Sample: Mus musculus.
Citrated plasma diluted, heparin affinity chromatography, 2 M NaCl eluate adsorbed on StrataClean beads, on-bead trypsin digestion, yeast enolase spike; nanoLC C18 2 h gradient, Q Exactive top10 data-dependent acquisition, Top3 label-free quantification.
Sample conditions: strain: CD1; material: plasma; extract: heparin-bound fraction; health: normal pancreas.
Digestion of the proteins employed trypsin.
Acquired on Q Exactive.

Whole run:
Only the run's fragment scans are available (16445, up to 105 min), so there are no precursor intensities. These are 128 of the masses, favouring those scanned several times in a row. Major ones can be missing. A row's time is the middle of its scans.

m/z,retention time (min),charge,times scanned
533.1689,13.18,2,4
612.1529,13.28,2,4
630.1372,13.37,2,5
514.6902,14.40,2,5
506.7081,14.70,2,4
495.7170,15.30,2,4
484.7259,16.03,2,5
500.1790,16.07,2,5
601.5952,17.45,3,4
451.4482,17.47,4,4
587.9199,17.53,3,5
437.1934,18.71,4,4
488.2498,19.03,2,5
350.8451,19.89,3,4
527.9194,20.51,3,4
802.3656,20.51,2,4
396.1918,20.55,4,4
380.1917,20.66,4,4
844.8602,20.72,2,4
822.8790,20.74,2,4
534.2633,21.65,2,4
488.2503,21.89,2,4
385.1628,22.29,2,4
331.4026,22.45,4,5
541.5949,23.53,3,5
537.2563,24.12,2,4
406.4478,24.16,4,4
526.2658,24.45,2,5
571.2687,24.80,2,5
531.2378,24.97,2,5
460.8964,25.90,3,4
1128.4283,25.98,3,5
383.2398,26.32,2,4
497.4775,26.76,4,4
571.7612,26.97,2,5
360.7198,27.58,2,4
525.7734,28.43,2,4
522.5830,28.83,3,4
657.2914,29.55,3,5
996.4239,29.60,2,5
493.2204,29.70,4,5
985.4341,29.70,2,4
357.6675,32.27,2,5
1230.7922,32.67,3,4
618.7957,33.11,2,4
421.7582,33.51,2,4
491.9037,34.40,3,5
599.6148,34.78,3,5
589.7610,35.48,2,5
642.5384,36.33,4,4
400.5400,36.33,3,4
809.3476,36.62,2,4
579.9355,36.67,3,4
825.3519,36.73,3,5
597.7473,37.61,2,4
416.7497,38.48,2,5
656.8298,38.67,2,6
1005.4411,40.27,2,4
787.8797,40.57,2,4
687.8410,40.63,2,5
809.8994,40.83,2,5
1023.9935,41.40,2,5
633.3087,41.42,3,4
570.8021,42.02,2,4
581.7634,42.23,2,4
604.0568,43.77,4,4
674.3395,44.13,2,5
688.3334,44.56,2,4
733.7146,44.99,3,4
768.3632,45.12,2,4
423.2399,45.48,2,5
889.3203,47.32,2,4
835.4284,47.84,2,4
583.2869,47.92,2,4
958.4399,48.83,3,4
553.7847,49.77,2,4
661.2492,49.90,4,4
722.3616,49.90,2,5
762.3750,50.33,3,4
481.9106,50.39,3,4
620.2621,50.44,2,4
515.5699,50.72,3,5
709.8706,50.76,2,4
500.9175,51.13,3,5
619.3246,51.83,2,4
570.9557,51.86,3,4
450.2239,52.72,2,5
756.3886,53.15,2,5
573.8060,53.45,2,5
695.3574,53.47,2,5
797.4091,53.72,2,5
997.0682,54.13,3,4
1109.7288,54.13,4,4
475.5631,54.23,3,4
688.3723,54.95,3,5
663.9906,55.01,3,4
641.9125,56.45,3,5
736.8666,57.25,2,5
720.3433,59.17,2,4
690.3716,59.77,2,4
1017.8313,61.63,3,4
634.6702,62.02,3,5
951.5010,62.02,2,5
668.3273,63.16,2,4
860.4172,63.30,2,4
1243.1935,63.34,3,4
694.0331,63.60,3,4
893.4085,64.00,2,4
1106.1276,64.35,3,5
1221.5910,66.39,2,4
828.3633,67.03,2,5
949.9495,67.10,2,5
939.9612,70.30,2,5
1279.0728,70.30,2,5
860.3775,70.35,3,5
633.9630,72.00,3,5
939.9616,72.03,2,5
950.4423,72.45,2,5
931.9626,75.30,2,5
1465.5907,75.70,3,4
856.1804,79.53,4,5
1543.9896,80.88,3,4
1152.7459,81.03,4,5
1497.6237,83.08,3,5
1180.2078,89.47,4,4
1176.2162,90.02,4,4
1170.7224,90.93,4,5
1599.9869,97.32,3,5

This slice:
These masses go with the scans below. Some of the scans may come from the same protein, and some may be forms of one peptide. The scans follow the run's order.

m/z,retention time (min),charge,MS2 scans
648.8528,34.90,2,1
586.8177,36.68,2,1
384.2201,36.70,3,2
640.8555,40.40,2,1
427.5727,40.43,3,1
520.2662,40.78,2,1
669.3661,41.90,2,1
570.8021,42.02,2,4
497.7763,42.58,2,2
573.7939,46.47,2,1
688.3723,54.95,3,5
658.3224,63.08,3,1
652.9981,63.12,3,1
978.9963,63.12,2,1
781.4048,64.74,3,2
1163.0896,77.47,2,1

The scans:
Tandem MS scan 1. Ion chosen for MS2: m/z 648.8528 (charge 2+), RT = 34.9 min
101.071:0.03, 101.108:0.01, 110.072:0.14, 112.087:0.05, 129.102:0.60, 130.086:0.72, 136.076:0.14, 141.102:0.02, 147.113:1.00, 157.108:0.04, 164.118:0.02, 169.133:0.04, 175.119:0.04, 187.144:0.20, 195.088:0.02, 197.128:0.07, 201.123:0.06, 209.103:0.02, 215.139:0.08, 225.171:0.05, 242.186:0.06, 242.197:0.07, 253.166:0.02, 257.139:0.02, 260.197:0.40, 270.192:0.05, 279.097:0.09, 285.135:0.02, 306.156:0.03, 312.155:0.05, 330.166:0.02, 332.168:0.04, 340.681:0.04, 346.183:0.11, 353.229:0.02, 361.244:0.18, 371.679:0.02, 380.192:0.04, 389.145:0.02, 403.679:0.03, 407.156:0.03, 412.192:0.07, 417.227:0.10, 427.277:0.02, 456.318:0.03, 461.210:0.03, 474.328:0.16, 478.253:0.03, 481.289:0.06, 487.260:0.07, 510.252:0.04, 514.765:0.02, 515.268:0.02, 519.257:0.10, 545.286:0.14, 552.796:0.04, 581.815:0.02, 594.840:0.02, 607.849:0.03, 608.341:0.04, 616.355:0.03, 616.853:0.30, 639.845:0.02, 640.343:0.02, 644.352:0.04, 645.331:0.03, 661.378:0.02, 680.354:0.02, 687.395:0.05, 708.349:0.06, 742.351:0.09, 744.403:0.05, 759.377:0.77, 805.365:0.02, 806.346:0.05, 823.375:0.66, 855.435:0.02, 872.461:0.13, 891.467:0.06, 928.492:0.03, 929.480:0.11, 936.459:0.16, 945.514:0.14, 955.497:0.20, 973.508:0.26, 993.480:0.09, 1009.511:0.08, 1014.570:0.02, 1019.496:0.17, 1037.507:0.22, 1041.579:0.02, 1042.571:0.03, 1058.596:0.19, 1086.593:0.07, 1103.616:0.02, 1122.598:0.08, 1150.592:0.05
Fragment assignments:
147.113 y1
759.377 b6-CH4SO
130.086 y1-NH3
823.375 b6
129.102 y1-H2O
260.197 y2
616.853 prec-CH4SO++
973.508 b8-CH4SO
1037.507 b8
187.144 IT-CO internal
361.244 y3
1019.496 b8-H2O
936.459 b7
474.328 y4
136.076 Y immonium
545.286 b4
872.461 b7-CH4SO
519.257 b8++
417.227 b3
279.097 YD internal
1122.598 a9
1009.511 a8
215.139 IT internal
1086.593 b9-CH4SO
197.128 IT-H2O internal
412.192 b6++
242.197 a2
242.186 y2-H2O
708.349 b5
481.289 b4-CH4SO
806.346 b6-NH3
312.155 DIT-H2O internal
112.087 R-NH3 immonium
270.192 b2
1150.592 b9
644.352 b5-CH4SO
510.252 b8-H2O++
101.071 Q immonium
407.156 QYD internal
403.679 b6-NH3++
456.318 y4-H2O
640.343 prec-NH3++
253.166 b2-NH3
680.354 a5
330.166 DIT internal
353.229 b3-CH4SO
805.365 b6-H2O
639.845 prec-H2O++
101.108 K immonium
Assignment: RLM(ox)QYDITIK
Assignment confidence: very strong

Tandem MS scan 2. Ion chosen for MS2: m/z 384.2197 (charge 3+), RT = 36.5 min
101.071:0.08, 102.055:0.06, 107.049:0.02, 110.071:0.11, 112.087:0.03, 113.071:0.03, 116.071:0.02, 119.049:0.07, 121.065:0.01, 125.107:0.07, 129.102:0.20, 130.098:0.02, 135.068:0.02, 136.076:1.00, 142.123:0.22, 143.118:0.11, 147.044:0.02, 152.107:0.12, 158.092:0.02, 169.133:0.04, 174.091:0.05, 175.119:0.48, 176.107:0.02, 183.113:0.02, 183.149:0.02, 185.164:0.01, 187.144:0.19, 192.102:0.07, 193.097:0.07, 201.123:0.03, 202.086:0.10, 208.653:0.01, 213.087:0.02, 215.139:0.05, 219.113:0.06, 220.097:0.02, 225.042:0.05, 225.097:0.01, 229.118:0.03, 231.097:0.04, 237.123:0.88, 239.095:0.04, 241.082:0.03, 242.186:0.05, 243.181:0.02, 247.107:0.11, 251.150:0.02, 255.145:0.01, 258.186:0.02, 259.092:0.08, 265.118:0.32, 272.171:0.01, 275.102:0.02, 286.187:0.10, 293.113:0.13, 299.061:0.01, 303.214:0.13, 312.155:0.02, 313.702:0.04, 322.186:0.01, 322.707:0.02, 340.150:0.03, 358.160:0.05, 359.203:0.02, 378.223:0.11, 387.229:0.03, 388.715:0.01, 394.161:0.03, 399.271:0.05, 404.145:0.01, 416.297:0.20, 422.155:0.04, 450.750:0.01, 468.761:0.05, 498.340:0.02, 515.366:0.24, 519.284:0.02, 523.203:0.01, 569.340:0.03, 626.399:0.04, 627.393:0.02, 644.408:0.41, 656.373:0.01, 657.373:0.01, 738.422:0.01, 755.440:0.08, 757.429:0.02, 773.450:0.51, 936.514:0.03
Fragment assignments:
136.076 Y immonium
237.123 TY-CO internal
773.450 y6
175.119 y1
644.408 y5
265.118 TY internal
515.366 y4
416.297 y3
187.144 a2
293.113 YE internal
303.214 y2
247.107 TY-H2O internal
286.187 y2-NH3
259.092 EE internal
755.440 y6-H2O
102.055 E immonium
215.139 b2
242.186 LK internal
399.271 y3-NH3
468.761 y7++
358.160 EEV internal
313.702 y5-H2O++
422.155 YEE internal
626.399 y5-H2O
231.097 EE-CO internal
936.514 y7
387.229 y6++
241.082 EE-H2O internal
201.123 EV-CO internal
229.118 EV internal
112.087 R-NH3 immonium
340.150 EEV-H2O internal
394.161 TYE internal
158.092 y1-NH3
322.707 y5++
275.102 YE-H2O internal
498.340 y4-NH3
258.186 y4++
519.284 y8++
404.145 YEE-H2O internal
208.653 y3++
523.203 TYEE internal
Assignment: LTYEEVLKR
Assignment confidence: very strong

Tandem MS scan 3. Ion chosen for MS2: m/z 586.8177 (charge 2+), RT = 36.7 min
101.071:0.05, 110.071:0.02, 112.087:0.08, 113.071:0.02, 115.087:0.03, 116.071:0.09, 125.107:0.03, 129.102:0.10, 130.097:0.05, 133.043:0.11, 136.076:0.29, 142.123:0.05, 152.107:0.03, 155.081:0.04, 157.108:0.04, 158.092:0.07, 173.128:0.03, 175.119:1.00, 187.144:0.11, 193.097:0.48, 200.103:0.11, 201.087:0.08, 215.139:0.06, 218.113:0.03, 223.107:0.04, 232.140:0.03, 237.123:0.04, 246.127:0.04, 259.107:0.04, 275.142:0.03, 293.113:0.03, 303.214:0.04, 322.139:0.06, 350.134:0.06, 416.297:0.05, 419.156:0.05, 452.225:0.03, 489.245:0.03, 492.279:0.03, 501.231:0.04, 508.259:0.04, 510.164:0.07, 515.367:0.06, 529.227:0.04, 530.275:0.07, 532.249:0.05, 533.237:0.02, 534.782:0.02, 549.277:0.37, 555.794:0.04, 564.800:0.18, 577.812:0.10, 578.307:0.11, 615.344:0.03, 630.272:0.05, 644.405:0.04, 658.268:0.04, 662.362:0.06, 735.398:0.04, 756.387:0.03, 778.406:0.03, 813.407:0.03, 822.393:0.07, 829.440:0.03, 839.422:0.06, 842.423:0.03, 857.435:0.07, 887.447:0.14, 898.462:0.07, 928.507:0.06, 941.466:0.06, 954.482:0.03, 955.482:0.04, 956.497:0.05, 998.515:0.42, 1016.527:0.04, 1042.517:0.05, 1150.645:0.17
Compared with scan 2, this peptide measures about 21.98 Da heavier. The peaks in common include that scan's b2, y1, y2, y3, y4 and y5. Shifted by that mass, divided by the ion's charge: scan 2's y8++ to 530.275.
Fragment assignments:
175.119 y1
998.515 b8
136.076 Y immonium
578.307 prec-NH3++
187.144 a2
577.812 prec-H2O++
112.087 R-NH3 immonium
158.092 y1-NH3
530.275 y8++
515.367 y4
941.466 y7-NH3
215.139 b2
630.272 a5
1042.517 y8-NH3
416.297 y3
644.405 y5
303.214 y2
501.231 a4
529.227 b4
658.268 b5
157.108 y1-H2O
778.406 y6-NH3
Assignment: LTYEEVLKR + a sodium ion in place of a proton (+21.982 Da) (site open)
Assignment confidence: strong

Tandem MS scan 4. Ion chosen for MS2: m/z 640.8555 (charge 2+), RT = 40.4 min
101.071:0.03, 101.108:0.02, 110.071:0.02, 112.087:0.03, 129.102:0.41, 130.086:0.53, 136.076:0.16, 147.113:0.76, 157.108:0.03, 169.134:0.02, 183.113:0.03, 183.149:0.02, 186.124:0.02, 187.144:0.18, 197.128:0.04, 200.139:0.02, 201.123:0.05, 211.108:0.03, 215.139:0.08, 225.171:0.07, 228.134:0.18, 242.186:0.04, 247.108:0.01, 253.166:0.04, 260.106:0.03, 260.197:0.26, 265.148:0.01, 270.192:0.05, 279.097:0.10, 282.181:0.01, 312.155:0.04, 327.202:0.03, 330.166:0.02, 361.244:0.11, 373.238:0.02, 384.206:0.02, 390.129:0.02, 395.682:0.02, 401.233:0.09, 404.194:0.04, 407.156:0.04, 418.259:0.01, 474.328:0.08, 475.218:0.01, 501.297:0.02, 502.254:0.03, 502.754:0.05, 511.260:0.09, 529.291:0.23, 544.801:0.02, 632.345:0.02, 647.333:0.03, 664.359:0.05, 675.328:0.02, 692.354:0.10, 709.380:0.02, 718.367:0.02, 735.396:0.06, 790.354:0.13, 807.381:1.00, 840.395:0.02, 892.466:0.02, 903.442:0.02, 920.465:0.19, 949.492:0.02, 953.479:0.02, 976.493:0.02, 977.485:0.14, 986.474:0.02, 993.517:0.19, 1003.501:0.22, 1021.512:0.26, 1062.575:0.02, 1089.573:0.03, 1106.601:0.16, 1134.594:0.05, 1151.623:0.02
Relative to scan 1, this peptide measures about 15.99 Da lighter. Shared peaks include that scan's b2, y1, y2, y3 and y4. Moved by the same mass, divided by the ion's charge: scan 1's b3 to 401.233, b4 to 529.291, b5 to 692.354, b6 to 807.381, b6++ to 404.194.
Fragment assignments:
807.381 b6
147.113 y1
130.086 y1-NH3
129.102 y1-H2O
1021.512 b8
260.197 y2
529.291 b4
1003.501 b8-H2O
920.465 b7
993.517 a8
187.144 IT-CO internal
1106.601 a9
136.076 Y immonium
790.354 b6-NH3
361.244 y3
692.354 b5
279.097 YD internal
401.233 b3
511.260 b8++
474.328 y4
215.139 IT internal
735.396 y6-NH3
664.359 a5
1134.594 b9
270.192 b2
197.128 IT-H2O internal
242.186 y2-H2O
404.194 b6++
253.166 b2-NH3
312.155 DIT-H2O internal
407.156 QYD internal
502.254 b8-H2O++
101.071 Q immonium
112.087 R-NH3 immonium
260.106 MQ internal
675.328 b5-NH3
501.297 a4
330.166 DIT internal
892.466 a7
373.238 a3
101.108 K immonium
384.206 b3-NH3
632.345 prec-NH3++
903.442 b7-NH3
395.682 b6-NH3++
Assignment: RLMQYDITIK
Assignment confidence: very strong

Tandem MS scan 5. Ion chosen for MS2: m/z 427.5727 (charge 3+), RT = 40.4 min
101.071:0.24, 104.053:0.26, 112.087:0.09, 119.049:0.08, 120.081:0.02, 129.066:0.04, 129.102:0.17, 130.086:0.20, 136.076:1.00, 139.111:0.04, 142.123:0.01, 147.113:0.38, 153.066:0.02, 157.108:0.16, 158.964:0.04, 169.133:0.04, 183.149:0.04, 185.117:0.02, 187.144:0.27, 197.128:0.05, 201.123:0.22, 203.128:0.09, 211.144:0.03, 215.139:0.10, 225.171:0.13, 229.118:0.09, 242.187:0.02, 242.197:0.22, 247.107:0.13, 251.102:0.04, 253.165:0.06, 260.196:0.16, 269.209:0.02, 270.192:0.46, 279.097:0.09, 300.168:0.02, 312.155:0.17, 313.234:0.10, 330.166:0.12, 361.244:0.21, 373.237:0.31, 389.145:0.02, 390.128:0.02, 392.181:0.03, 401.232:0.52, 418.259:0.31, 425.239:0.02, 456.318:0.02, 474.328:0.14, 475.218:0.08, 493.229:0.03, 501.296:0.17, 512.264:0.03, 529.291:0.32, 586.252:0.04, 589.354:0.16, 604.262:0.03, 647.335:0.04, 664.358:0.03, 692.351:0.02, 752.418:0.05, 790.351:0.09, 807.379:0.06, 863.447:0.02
Same neutral mass as scan 4, in a different charge state and at about the same time. Recurring here: scan 4's b3, b4, b5, b6, y1, y2, y3 and y4.
Fragment assignments:
136.076 Y immonium
401.232 b3
270.192 b2
147.113 y1
529.291 b4
373.237 a3
187.144 IT-CO internal
104.053 M immonium
101.071 Q immonium
242.197 a2
201.123 DI-CO internal
361.244 y3
130.086 y1-NH3
129.102 y1-H2O
501.296 a4
312.155 DIT-H2O internal
260.196 y2
589.354 y5
474.328 y4
330.166 DIT internal
215.139 IT internal
279.097 YD internal
112.087 R-NH3 immonium
229.118 DI internal
790.351 b6-NH3
807.379 b6
253.165 b2-NH3
197.128 IT-H2O internal
752.418 y6
251.102 YD-CO internal
664.358 a5
493.229 YDIT internal
512.264 b4-NH3
392.181 YDI internal
456.318 y4-H2O
863.447 y7-NH3
692.351 b5
242.187 y2-H2O
Assignment: RLMQYDITIK
Assignment confidence: very strong

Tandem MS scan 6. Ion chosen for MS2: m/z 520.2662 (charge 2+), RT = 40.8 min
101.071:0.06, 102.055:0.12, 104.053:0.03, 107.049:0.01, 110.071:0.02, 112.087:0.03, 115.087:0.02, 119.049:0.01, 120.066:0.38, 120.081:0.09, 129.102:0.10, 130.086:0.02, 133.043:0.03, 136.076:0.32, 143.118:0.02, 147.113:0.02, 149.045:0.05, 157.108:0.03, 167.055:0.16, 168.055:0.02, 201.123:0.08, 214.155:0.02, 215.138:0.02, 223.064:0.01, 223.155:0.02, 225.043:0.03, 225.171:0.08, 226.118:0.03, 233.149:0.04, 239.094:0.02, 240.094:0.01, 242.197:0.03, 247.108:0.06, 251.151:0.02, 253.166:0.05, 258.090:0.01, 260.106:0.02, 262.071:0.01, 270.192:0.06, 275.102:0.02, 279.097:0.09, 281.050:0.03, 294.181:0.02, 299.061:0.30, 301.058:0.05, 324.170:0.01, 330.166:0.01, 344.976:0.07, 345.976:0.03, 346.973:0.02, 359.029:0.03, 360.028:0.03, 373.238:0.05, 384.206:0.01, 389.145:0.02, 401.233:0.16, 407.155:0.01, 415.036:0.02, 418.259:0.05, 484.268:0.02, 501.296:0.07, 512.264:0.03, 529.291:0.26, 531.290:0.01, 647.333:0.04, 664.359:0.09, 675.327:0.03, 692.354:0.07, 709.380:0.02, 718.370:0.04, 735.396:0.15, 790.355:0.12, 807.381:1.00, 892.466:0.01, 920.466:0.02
Against scan 5, this peptide measures about 241.18 Da lighter. The peaks in common include scan 5's b2, b3, b4, b5 and b6. Moved by the same mass: scan 5's y3 to 120.066 (y1 here), y4 to 233.149 (y2 here).
Fragment assignments:
807.381 b6
120.066 y1
136.076 Y immonium
529.291 b4
401.233 b3
102.055 y1-H2O
790.355 b6-NH3
664.359 a5
279.097 YD internal
501.296 a4
692.354 b5
101.071 Q immonium
270.192 b2
253.166 b2-NH3
373.238 a3
233.149 y2
675.327 b5-NH3
242.197 a2
112.087 R-NH3 immonium
104.053 M immonium
512.264 b4-NH3
215.138 y2-H2O
260.106 MQ internal
920.466 b7
407.155 QYD internal
384.206 b3-NH3
330.166 y3-H2O
892.466 a7
Assignment: RLMQYDIT
Assignment confidence: very strong

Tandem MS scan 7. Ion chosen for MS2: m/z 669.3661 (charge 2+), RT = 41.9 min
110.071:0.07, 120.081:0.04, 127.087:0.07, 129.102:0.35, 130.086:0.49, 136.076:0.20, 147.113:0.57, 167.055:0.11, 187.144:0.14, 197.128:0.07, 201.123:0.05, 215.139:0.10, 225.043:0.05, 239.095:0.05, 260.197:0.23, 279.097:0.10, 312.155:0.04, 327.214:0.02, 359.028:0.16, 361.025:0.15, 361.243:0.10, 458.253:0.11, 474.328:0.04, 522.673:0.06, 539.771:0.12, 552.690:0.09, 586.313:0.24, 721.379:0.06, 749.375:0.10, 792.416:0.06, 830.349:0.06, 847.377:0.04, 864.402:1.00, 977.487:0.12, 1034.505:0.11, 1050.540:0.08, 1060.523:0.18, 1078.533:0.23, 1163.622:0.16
Against scan 4, the neutral mass is about 57.02 Da heavier. Shared peaks include scan 4's y1, y2, y3 and y4. Moved by the same mass: that scan's b2 to 327.214, b3 to 458.253, b4 to 586.313, b5 to 749.375, b6 to 864.402.
Fragment assignments:
864.402 b6
147.113 y1
130.086 y1-NH3
129.102 y1-H2O
586.313 b4
1078.533 b8
260.197 y2
136.076 Y immonium
1060.523 b8-H2O
187.144 IT-CO internal
977.487 b7
539.771 b8++
458.253 b3
749.375 b5
279.097 YD internal
361.243 y3
215.139 IT internal
1050.540 a8
197.128 IT-H2O internal
721.379 a5
847.377 b6-NH3
474.328 y4
327.214 b2
Assignment: (cam)-RLMQYDITIK
Assignment confidence: moderate

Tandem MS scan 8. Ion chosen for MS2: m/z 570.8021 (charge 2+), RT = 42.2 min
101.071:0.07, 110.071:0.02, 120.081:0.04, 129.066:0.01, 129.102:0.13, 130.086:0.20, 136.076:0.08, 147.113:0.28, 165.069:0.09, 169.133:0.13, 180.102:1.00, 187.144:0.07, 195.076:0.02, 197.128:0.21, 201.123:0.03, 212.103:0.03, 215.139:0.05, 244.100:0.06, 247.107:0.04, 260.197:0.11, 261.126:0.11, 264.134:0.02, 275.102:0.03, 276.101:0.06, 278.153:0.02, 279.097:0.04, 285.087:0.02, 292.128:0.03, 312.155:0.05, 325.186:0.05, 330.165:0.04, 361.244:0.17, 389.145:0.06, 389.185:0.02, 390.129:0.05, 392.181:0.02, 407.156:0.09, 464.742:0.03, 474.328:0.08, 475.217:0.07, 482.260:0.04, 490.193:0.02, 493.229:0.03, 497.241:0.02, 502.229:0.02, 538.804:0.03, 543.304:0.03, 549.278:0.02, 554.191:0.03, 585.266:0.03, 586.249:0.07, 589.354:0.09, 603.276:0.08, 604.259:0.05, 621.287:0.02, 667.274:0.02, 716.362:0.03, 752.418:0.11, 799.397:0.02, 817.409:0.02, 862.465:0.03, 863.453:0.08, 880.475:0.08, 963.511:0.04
Compared with scan 1, this peptide measures about 156.10 Da lighter. Shared peaks include that scan's y1, y2, y3 and y4. Moved by the same mass: scan 1's b3 to 261.126 (b2 here), b4 to 389.185 (b3 here), b6 to 667.274 (b5 here).
Fragment assignments:
147.113 y1
197.128 b2-CH4SO
130.086 y1-NH3
361.244 y3
129.102 y1-H2O
752.418 y6
260.197 y2
261.126 b2
589.354 y5
407.156 QYD internal
136.076 Y immonium
474.328 y4
863.453 y7-NH3
603.276 b5-CH4SO
880.475 y7
101.071 Q immonium
325.186 b3-CH4SO
312.155 DIT-H2O internal
330.165 DIT internal
963.511 y8-CH4SO
716.362 b6-CH4SO
862.465 y7-H2O
493.229 YDIT internal
554.191 M(ox)QYD internal
538.804 prec-CH4SO++
389.185 b3
817.409 b7-CH4SO
392.181 YDI internal
667.274 b5
Assignment: LM(ox)QYDITIK
Assignment confidence: very strong

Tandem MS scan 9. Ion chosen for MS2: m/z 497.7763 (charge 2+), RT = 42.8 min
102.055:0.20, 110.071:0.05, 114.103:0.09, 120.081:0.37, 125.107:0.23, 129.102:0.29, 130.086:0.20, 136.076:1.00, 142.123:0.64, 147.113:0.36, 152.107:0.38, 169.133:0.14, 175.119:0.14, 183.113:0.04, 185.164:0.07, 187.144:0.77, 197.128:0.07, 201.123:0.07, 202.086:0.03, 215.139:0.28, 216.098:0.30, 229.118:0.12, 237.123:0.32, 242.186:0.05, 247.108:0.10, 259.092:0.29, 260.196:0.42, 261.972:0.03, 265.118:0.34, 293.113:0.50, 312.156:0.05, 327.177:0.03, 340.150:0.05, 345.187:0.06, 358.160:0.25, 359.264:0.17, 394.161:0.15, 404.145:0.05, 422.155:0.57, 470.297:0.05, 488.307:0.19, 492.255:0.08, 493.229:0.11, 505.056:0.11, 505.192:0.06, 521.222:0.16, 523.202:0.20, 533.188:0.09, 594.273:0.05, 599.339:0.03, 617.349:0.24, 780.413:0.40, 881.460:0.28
Against scan 2, the neutral mass is about 156.10 Da lighter. The peaks in common include that scan's b2. Moved by the same mass: scan 2's y2 to 147.113 (y1 here), y3 to 260.196 (y2 here), y4 to 359.264 (y3 here), y5 to 488.307 (y4 here), y6 to 617.349 (y5 here).
Fragment assignments:
136.076 Y immonium
187.144 a2
422.155 YEE internal
260.196 y2
780.413 y6
147.113 y1
129.102 y1-H2O
215.139 b2
881.460 y7
358.160 EEV internal
617.349 y5
523.202 TYEE internal
102.055 E immonium
130.086 y1-NH3
488.307 y4
359.264 y3
521.222 YEEV internal
394.161 TYE internal
197.128 b2-H2O
340.150 EEV-H2O internal
242.186 y2-H2O
470.297 y4-H2O
404.145 YEE-H2O internal
599.339 y5-H2O
Assignment: LTYEEVLK
Assignment confidence: very strong

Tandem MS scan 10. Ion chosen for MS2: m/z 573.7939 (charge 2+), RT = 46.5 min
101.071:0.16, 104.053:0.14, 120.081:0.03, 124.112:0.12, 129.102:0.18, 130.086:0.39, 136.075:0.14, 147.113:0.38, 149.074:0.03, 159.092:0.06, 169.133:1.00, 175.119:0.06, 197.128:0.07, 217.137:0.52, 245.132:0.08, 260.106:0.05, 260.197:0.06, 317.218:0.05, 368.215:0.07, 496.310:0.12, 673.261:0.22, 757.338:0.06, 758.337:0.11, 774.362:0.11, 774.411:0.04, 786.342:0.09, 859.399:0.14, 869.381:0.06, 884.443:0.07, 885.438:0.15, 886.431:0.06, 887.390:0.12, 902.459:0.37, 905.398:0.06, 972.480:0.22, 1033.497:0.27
Compared with scan 8, this peptide measures about 5.98 Da heavier. Shared peaks include scan 8's y1 and y2. Moved by the same mass: that scan's b5 to 673.261.
Fragment assignments:
217.137 a2
130.086 y1-NH3
147.113 y1
902.459 y7
1033.497 y8
673.261 b5
129.102 y1-H2O
101.071 Q immonium
885.438 y7-NH3
859.399 a7
136.075 Y immonium
104.053 M immonium
887.390 b7
786.342 b6
245.132 b2
884.443 y7-H2O
869.381 b7-H2O
260.197 y2
260.106 MQ internal
Assignment: LMQYDITIK with a sodium ion in place of a proton (+21.982 Da); the site is not settled
Assignment confidence: strong

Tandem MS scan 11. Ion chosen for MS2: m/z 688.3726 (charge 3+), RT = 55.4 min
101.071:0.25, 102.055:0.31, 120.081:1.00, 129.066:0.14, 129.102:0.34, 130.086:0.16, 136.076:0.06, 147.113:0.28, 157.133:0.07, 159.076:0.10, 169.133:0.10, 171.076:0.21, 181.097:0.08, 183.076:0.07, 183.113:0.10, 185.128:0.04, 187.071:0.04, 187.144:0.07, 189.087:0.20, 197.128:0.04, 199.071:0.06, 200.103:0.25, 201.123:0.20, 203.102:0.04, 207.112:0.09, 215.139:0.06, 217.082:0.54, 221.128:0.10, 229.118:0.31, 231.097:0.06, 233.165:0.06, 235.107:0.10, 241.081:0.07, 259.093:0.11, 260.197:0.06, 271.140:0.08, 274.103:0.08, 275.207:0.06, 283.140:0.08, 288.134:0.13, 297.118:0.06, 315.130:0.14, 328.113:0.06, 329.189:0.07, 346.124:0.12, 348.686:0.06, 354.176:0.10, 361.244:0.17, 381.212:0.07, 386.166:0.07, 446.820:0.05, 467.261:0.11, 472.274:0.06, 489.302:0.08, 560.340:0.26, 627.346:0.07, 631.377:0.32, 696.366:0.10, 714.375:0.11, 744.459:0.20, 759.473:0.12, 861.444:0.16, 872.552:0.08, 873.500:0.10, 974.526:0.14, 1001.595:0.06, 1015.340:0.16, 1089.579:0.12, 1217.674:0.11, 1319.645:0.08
Fragment assignments:
120.081 F immonium
129.102 y1-H2O
631.377 y6
102.055 E immonium
147.113 y1
560.340 y5
101.071 Q immonium
744.459 y7
361.244 y3
861.444 b8
130.086 y1-NH3
315.130 DAQ internal
974.526 b9
346.124 SEE internal
1089.579 y10
714.375 b7
696.366 b7-H2O
873.500 y8
489.302 y4
271.140 AQA internal
1319.645 b12
386.166 DAQA internal
627.346 b6
348.686 b7-H2O++
472.274 y4-NH3
328.113 SEE-H2O internal
260.197 y2
Assignment: KLDAQASFLSEELAAQTIK
Assignment confidence: very strong

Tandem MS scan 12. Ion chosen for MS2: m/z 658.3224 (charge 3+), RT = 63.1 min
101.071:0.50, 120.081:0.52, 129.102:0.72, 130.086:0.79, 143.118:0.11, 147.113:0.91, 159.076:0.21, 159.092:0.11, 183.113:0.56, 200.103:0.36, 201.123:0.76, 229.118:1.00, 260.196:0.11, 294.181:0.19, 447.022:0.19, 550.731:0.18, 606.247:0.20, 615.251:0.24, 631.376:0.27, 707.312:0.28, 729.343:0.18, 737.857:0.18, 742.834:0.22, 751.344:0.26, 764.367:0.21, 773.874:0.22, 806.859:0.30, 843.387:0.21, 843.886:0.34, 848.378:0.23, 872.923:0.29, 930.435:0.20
Fragment assignments:
229.118 b2
147.113 y1
130.086 y1-NH3
201.123 a2
129.102 y1-H2O
120.081 F immonium
101.071 Q immonium
200.103 AQ internal
872.923 y16++
631.376 y6
159.076 AS internal
764.367 y14-H2O++
930.435 y17++
729.343 y13-NH3++
737.857 y13++
260.196 y2
Assignment: LDAQASFLSEELAAQTIK with a calcium ion in place of two protons (+37.947 Da) (unlocalised)
Assignment confidence: weak

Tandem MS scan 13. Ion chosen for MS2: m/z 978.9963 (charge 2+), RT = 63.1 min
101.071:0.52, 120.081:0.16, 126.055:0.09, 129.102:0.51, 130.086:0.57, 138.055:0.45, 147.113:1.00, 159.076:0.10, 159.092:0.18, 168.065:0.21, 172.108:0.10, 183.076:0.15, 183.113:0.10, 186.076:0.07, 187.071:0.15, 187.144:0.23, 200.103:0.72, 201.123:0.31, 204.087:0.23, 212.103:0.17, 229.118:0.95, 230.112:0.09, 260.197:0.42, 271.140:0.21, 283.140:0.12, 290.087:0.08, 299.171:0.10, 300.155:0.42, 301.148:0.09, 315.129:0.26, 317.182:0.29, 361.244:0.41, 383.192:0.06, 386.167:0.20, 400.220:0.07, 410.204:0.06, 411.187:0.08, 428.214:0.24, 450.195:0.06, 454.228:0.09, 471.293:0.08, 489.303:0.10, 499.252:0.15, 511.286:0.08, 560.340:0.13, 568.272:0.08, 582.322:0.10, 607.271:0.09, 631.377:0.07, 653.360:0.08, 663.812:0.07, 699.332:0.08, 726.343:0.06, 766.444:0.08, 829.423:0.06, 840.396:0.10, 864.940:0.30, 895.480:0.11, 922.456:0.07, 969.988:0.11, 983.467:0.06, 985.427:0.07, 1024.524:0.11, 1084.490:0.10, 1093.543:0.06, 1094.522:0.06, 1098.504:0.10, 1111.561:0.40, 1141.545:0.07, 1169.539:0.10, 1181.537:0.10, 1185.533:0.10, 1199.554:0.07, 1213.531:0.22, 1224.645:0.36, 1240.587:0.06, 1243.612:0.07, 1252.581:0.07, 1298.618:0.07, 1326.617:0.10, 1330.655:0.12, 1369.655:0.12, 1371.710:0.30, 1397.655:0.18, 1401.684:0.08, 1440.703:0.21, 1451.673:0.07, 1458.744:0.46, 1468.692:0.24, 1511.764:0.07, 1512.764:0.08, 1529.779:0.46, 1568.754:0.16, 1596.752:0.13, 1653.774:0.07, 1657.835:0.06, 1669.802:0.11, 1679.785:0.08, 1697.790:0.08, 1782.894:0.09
Relative to scan 11, this peptide measures about 106.12 Da lighter. Shared peaks include that scan's y1, y2, y3, y4, y5 and y6. Moved by the same mass: scan 11's b12 to 1213.531 (b11 here).
Fragment assignments:
147.113 y1
229.118 b2
200.103 AQ internal
130.086 y1-NH3
101.071 Q immonium
129.102 y1-H2O
1458.744 y13
1529.779 y14
300.155 b3
260.197 y2
361.244 y3
1111.561 y10
1224.645 y11
201.123 a2
864.940 y16++
1371.710 y12
315.129 DAQ internal
428.214 b4
1468.692 b14
1213.531 b11
271.140 AQA internal
1440.703 a14
386.167 DAQA internal
1397.655 b13
212.103 QT-H2O internal
1568.754 a15
120.081 F immonium
187.071 DA internal
499.252 b5
1596.752 b15
560.340 y5
1369.655 a13
283.140 AQT-H2O internal
895.480 y8
1024.524 y9
969.988 prec-H2O++
1669.802 a16
1185.533 a11
159.076 AS internal
172.108 AQ-CO internal
1326.617 b12
489.303 y4
230.112 QT internal
301.148 AQT internal
1679.785 b16-H2O
471.293 y4-H2O
411.187 b4-NH3
1697.790 b16
1512.764 y14-NH3
568.272 b6-H2O
1298.618 a12
631.377 y6
922.456 y17++
400.220 a4
1511.764 y14-H2O
1451.673 b14-NH3
410.204 b4-H2O
1657.835 y15
829.423 y15++
1093.543 y10-H2O
Assignment: LDAQASFLSEELAAQTIK with a sodium ion in place of a proton (+21.982 Da); the site is not settled
Assignment confidence: strong

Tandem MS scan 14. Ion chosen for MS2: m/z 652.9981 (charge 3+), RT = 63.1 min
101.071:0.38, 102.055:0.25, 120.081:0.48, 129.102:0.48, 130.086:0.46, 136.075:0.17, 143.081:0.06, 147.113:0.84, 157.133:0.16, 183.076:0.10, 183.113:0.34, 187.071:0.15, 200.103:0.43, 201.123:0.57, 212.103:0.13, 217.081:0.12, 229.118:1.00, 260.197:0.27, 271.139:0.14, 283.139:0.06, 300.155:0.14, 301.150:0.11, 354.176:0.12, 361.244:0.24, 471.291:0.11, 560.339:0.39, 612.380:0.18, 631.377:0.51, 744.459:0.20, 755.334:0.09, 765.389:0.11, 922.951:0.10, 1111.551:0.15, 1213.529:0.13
Same neutral mass as scan 13, at another charge and at about the same time. A modification may sit on another residue here, which would move the fragments between the two sites. Shared peaks include that scan's b3, b11, y1, y2, y3, y5, y6 and y10.
Fragment assignments:
229.118 b2
147.113 y1
201.123 a2
631.377 y6
120.081 F immonium
129.102 y1-H2O
130.086 y1-NH3
200.103 AQ internal
560.339 y5
101.071 Q immonium
260.197 y2
102.055 E immonium
361.244 y3
744.459 y7
187.071 DA internal
1111.551 y10
271.139 AQA internal
300.155 b3
1213.529 b11
765.389 y14++
471.291 y4-H2O
301.150 AQT internal
283.139 AQT-H2O internal
143.081 AA internal
Assignment: LDAQASFLSEELAAQTIK with a sodium ion in place of a proton (+21.982 Da) (unlocalised)
Assignment confidence: strong

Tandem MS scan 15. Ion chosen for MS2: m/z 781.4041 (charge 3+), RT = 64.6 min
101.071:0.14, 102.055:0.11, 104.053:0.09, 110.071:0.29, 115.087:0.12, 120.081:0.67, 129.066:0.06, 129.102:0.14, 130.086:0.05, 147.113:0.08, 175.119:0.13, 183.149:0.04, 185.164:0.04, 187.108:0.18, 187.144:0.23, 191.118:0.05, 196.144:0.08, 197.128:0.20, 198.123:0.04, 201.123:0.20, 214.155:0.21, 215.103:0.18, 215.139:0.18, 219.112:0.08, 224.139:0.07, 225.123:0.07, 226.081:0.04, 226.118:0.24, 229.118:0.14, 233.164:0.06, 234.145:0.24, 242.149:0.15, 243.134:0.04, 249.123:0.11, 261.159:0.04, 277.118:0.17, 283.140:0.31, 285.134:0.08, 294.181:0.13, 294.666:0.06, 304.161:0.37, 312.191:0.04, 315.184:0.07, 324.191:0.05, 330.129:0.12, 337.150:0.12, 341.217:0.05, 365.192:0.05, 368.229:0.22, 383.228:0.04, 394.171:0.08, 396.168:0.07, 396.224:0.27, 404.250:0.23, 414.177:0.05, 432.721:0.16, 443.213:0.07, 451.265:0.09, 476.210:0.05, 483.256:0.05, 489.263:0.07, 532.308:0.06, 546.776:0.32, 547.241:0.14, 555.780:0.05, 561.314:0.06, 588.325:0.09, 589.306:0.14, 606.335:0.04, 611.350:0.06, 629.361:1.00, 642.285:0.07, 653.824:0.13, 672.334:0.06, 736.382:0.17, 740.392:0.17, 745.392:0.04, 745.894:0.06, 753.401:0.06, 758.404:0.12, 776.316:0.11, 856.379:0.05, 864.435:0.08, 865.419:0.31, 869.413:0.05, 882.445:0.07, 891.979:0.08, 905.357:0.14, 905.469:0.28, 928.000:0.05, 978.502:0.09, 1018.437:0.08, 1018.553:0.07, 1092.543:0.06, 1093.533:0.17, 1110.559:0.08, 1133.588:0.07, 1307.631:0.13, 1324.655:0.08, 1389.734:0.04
Fragment assignments:
629.361 y6
120.081 F immonium
546.776 b9-H2O++
865.419 b7-NH3
283.140 PQG internal
110.071 H immonium
905.469 y8
396.224 PQGI internal
226.118 PQ internal
234.145 y2
404.250 y4
214.155 a2
201.123 IS internal
187.108 DV-CO internal
215.103 DV internal
740.392 y7-H2O
277.118 FE internal
736.382 b6-NH3
1093.533 b9-NH3
432.721 b7-H2O++
242.149 b2
229.118 ID internal
129.102 y1-H2O
101.071 a1
589.306 b5-NH3
653.824 b11-H2O++
1307.631 b11-NH3
758.404 y7
330.129 DVD internal
102.055 E immonium
249.123 FE-CO internal
978.502 b8-NH3
451.265 b4-H2O
588.325 b5-H2O
1324.655 b11
147.113 y1
285.134 HF internal
864.435 b7-H2O
1110.559 b9
224.139 b2-H2O
1018.553 y9
489.263 b8-H2O++
882.445 b7
396.168 HFE-H2O internal
225.123 b2-NH3
315.184 y6++
1133.588 y10
443.213 IDVD internal
233.164 IF-CO internal
1092.543 b9-H2O
532.308 y5
611.350 y6-H2O
294.666 b5-H2O++
753.401 b6
130.086 y1-NH3
483.256 PQGIS internal
555.780 b9++
341.217 b3
414.177 HFE internal
324.191 b3-NH3
365.192 VQH internal
606.335 b5
198.123 PQ-CO internal
243.134 EI internal
261.159 IF internal
Assignment: QLVQHFEIDVDIFEPQGISK
Assignment confidence: very strong
Likely also present: TILQMSLDHHIVTPLTAMVIENDAGDER/4 at m/z 780.64, with y1 175.119, b2 215.139, y2 304.161, y4 476.210, y7 776.316, y8 905.357, y9 1018.437

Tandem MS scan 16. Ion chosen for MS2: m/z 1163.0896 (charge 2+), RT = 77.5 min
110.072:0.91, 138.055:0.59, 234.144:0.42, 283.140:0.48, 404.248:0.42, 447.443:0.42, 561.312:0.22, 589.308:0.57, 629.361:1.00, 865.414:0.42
Compared with scan 15, the neutral mass is about 17.03 Da lighter. Shared peaks include that scan's y2, y4 and y6. Shifted by that mass: scan 15's b5 to 589.308, b7 to 865.414.
Fragment assignments:
629.361 y6
110.072 H immonium
589.308 b5
283.140 PQG internal
404.248 y4
234.144 y2
865.414 b7
561.312 a5
Assignment: (pyro)-QLVQHFEIDVDIFEPQGISK
Assignment confidence: strong

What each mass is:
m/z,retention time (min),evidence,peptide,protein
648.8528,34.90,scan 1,RLM(ox)QYDITIK,Itih1
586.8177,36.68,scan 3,"LTYEEVLKR and a sodium ion in place of a proton (+21.982 Da), position not fixed by the fragments",Itih1
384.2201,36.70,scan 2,LTYEEVLKR,Itih1
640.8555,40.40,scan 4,RLMQYDITIK,Itih1
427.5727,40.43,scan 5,RLMQYDITIK,Itih1
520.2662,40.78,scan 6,RLMQYDIT,Itih1
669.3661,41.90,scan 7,(cam)-RLMQYDITIK (uncertain),"Itih1, if the peptide is right"
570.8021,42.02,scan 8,LM(ox)QYDITIK,Itih1
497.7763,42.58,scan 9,LTYEEVLK,Itih1
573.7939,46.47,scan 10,LMQYDITIK + a sodium ion in place of a proton (+21.982 Da) (site open),Itih1
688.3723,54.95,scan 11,KLDAQASFLSEELAAQTIK,Itih1
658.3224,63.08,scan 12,LDAQASFLSEELAAQTIK with a calcium ion in place of two protons (+37.947 Da) (unlocalised) (only a guess),"Itih1, if the peptide is right"
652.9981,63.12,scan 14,"LDAQASFLSEELAAQTIK plus a sodium ion in place of a proton (+21.982 Da), site not determined",Itih1
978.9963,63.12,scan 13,"LDAQASFLSEELAAQTIK plus a sodium ion in place of a proton (+21.982 Da), site not determined",Itih1
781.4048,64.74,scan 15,QLVQHFEIDVDIFEPQGISK,Itih1
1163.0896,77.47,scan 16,(pyro)-QLVQHFEIDVDIFEPQGISK,Itih1

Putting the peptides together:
- Scans 1, 2, 3, 4, 5, 6, 8, 9, 10, 11, 13, 14, 15 and 16: 8 peptides of Inter-alpha-trypsin inhibitor heavy chain H1 (Itih1, Q61702). These scans cover residues 159-177 and 182-219 of its 907 residues. Scans 7 and 12 may belong here too.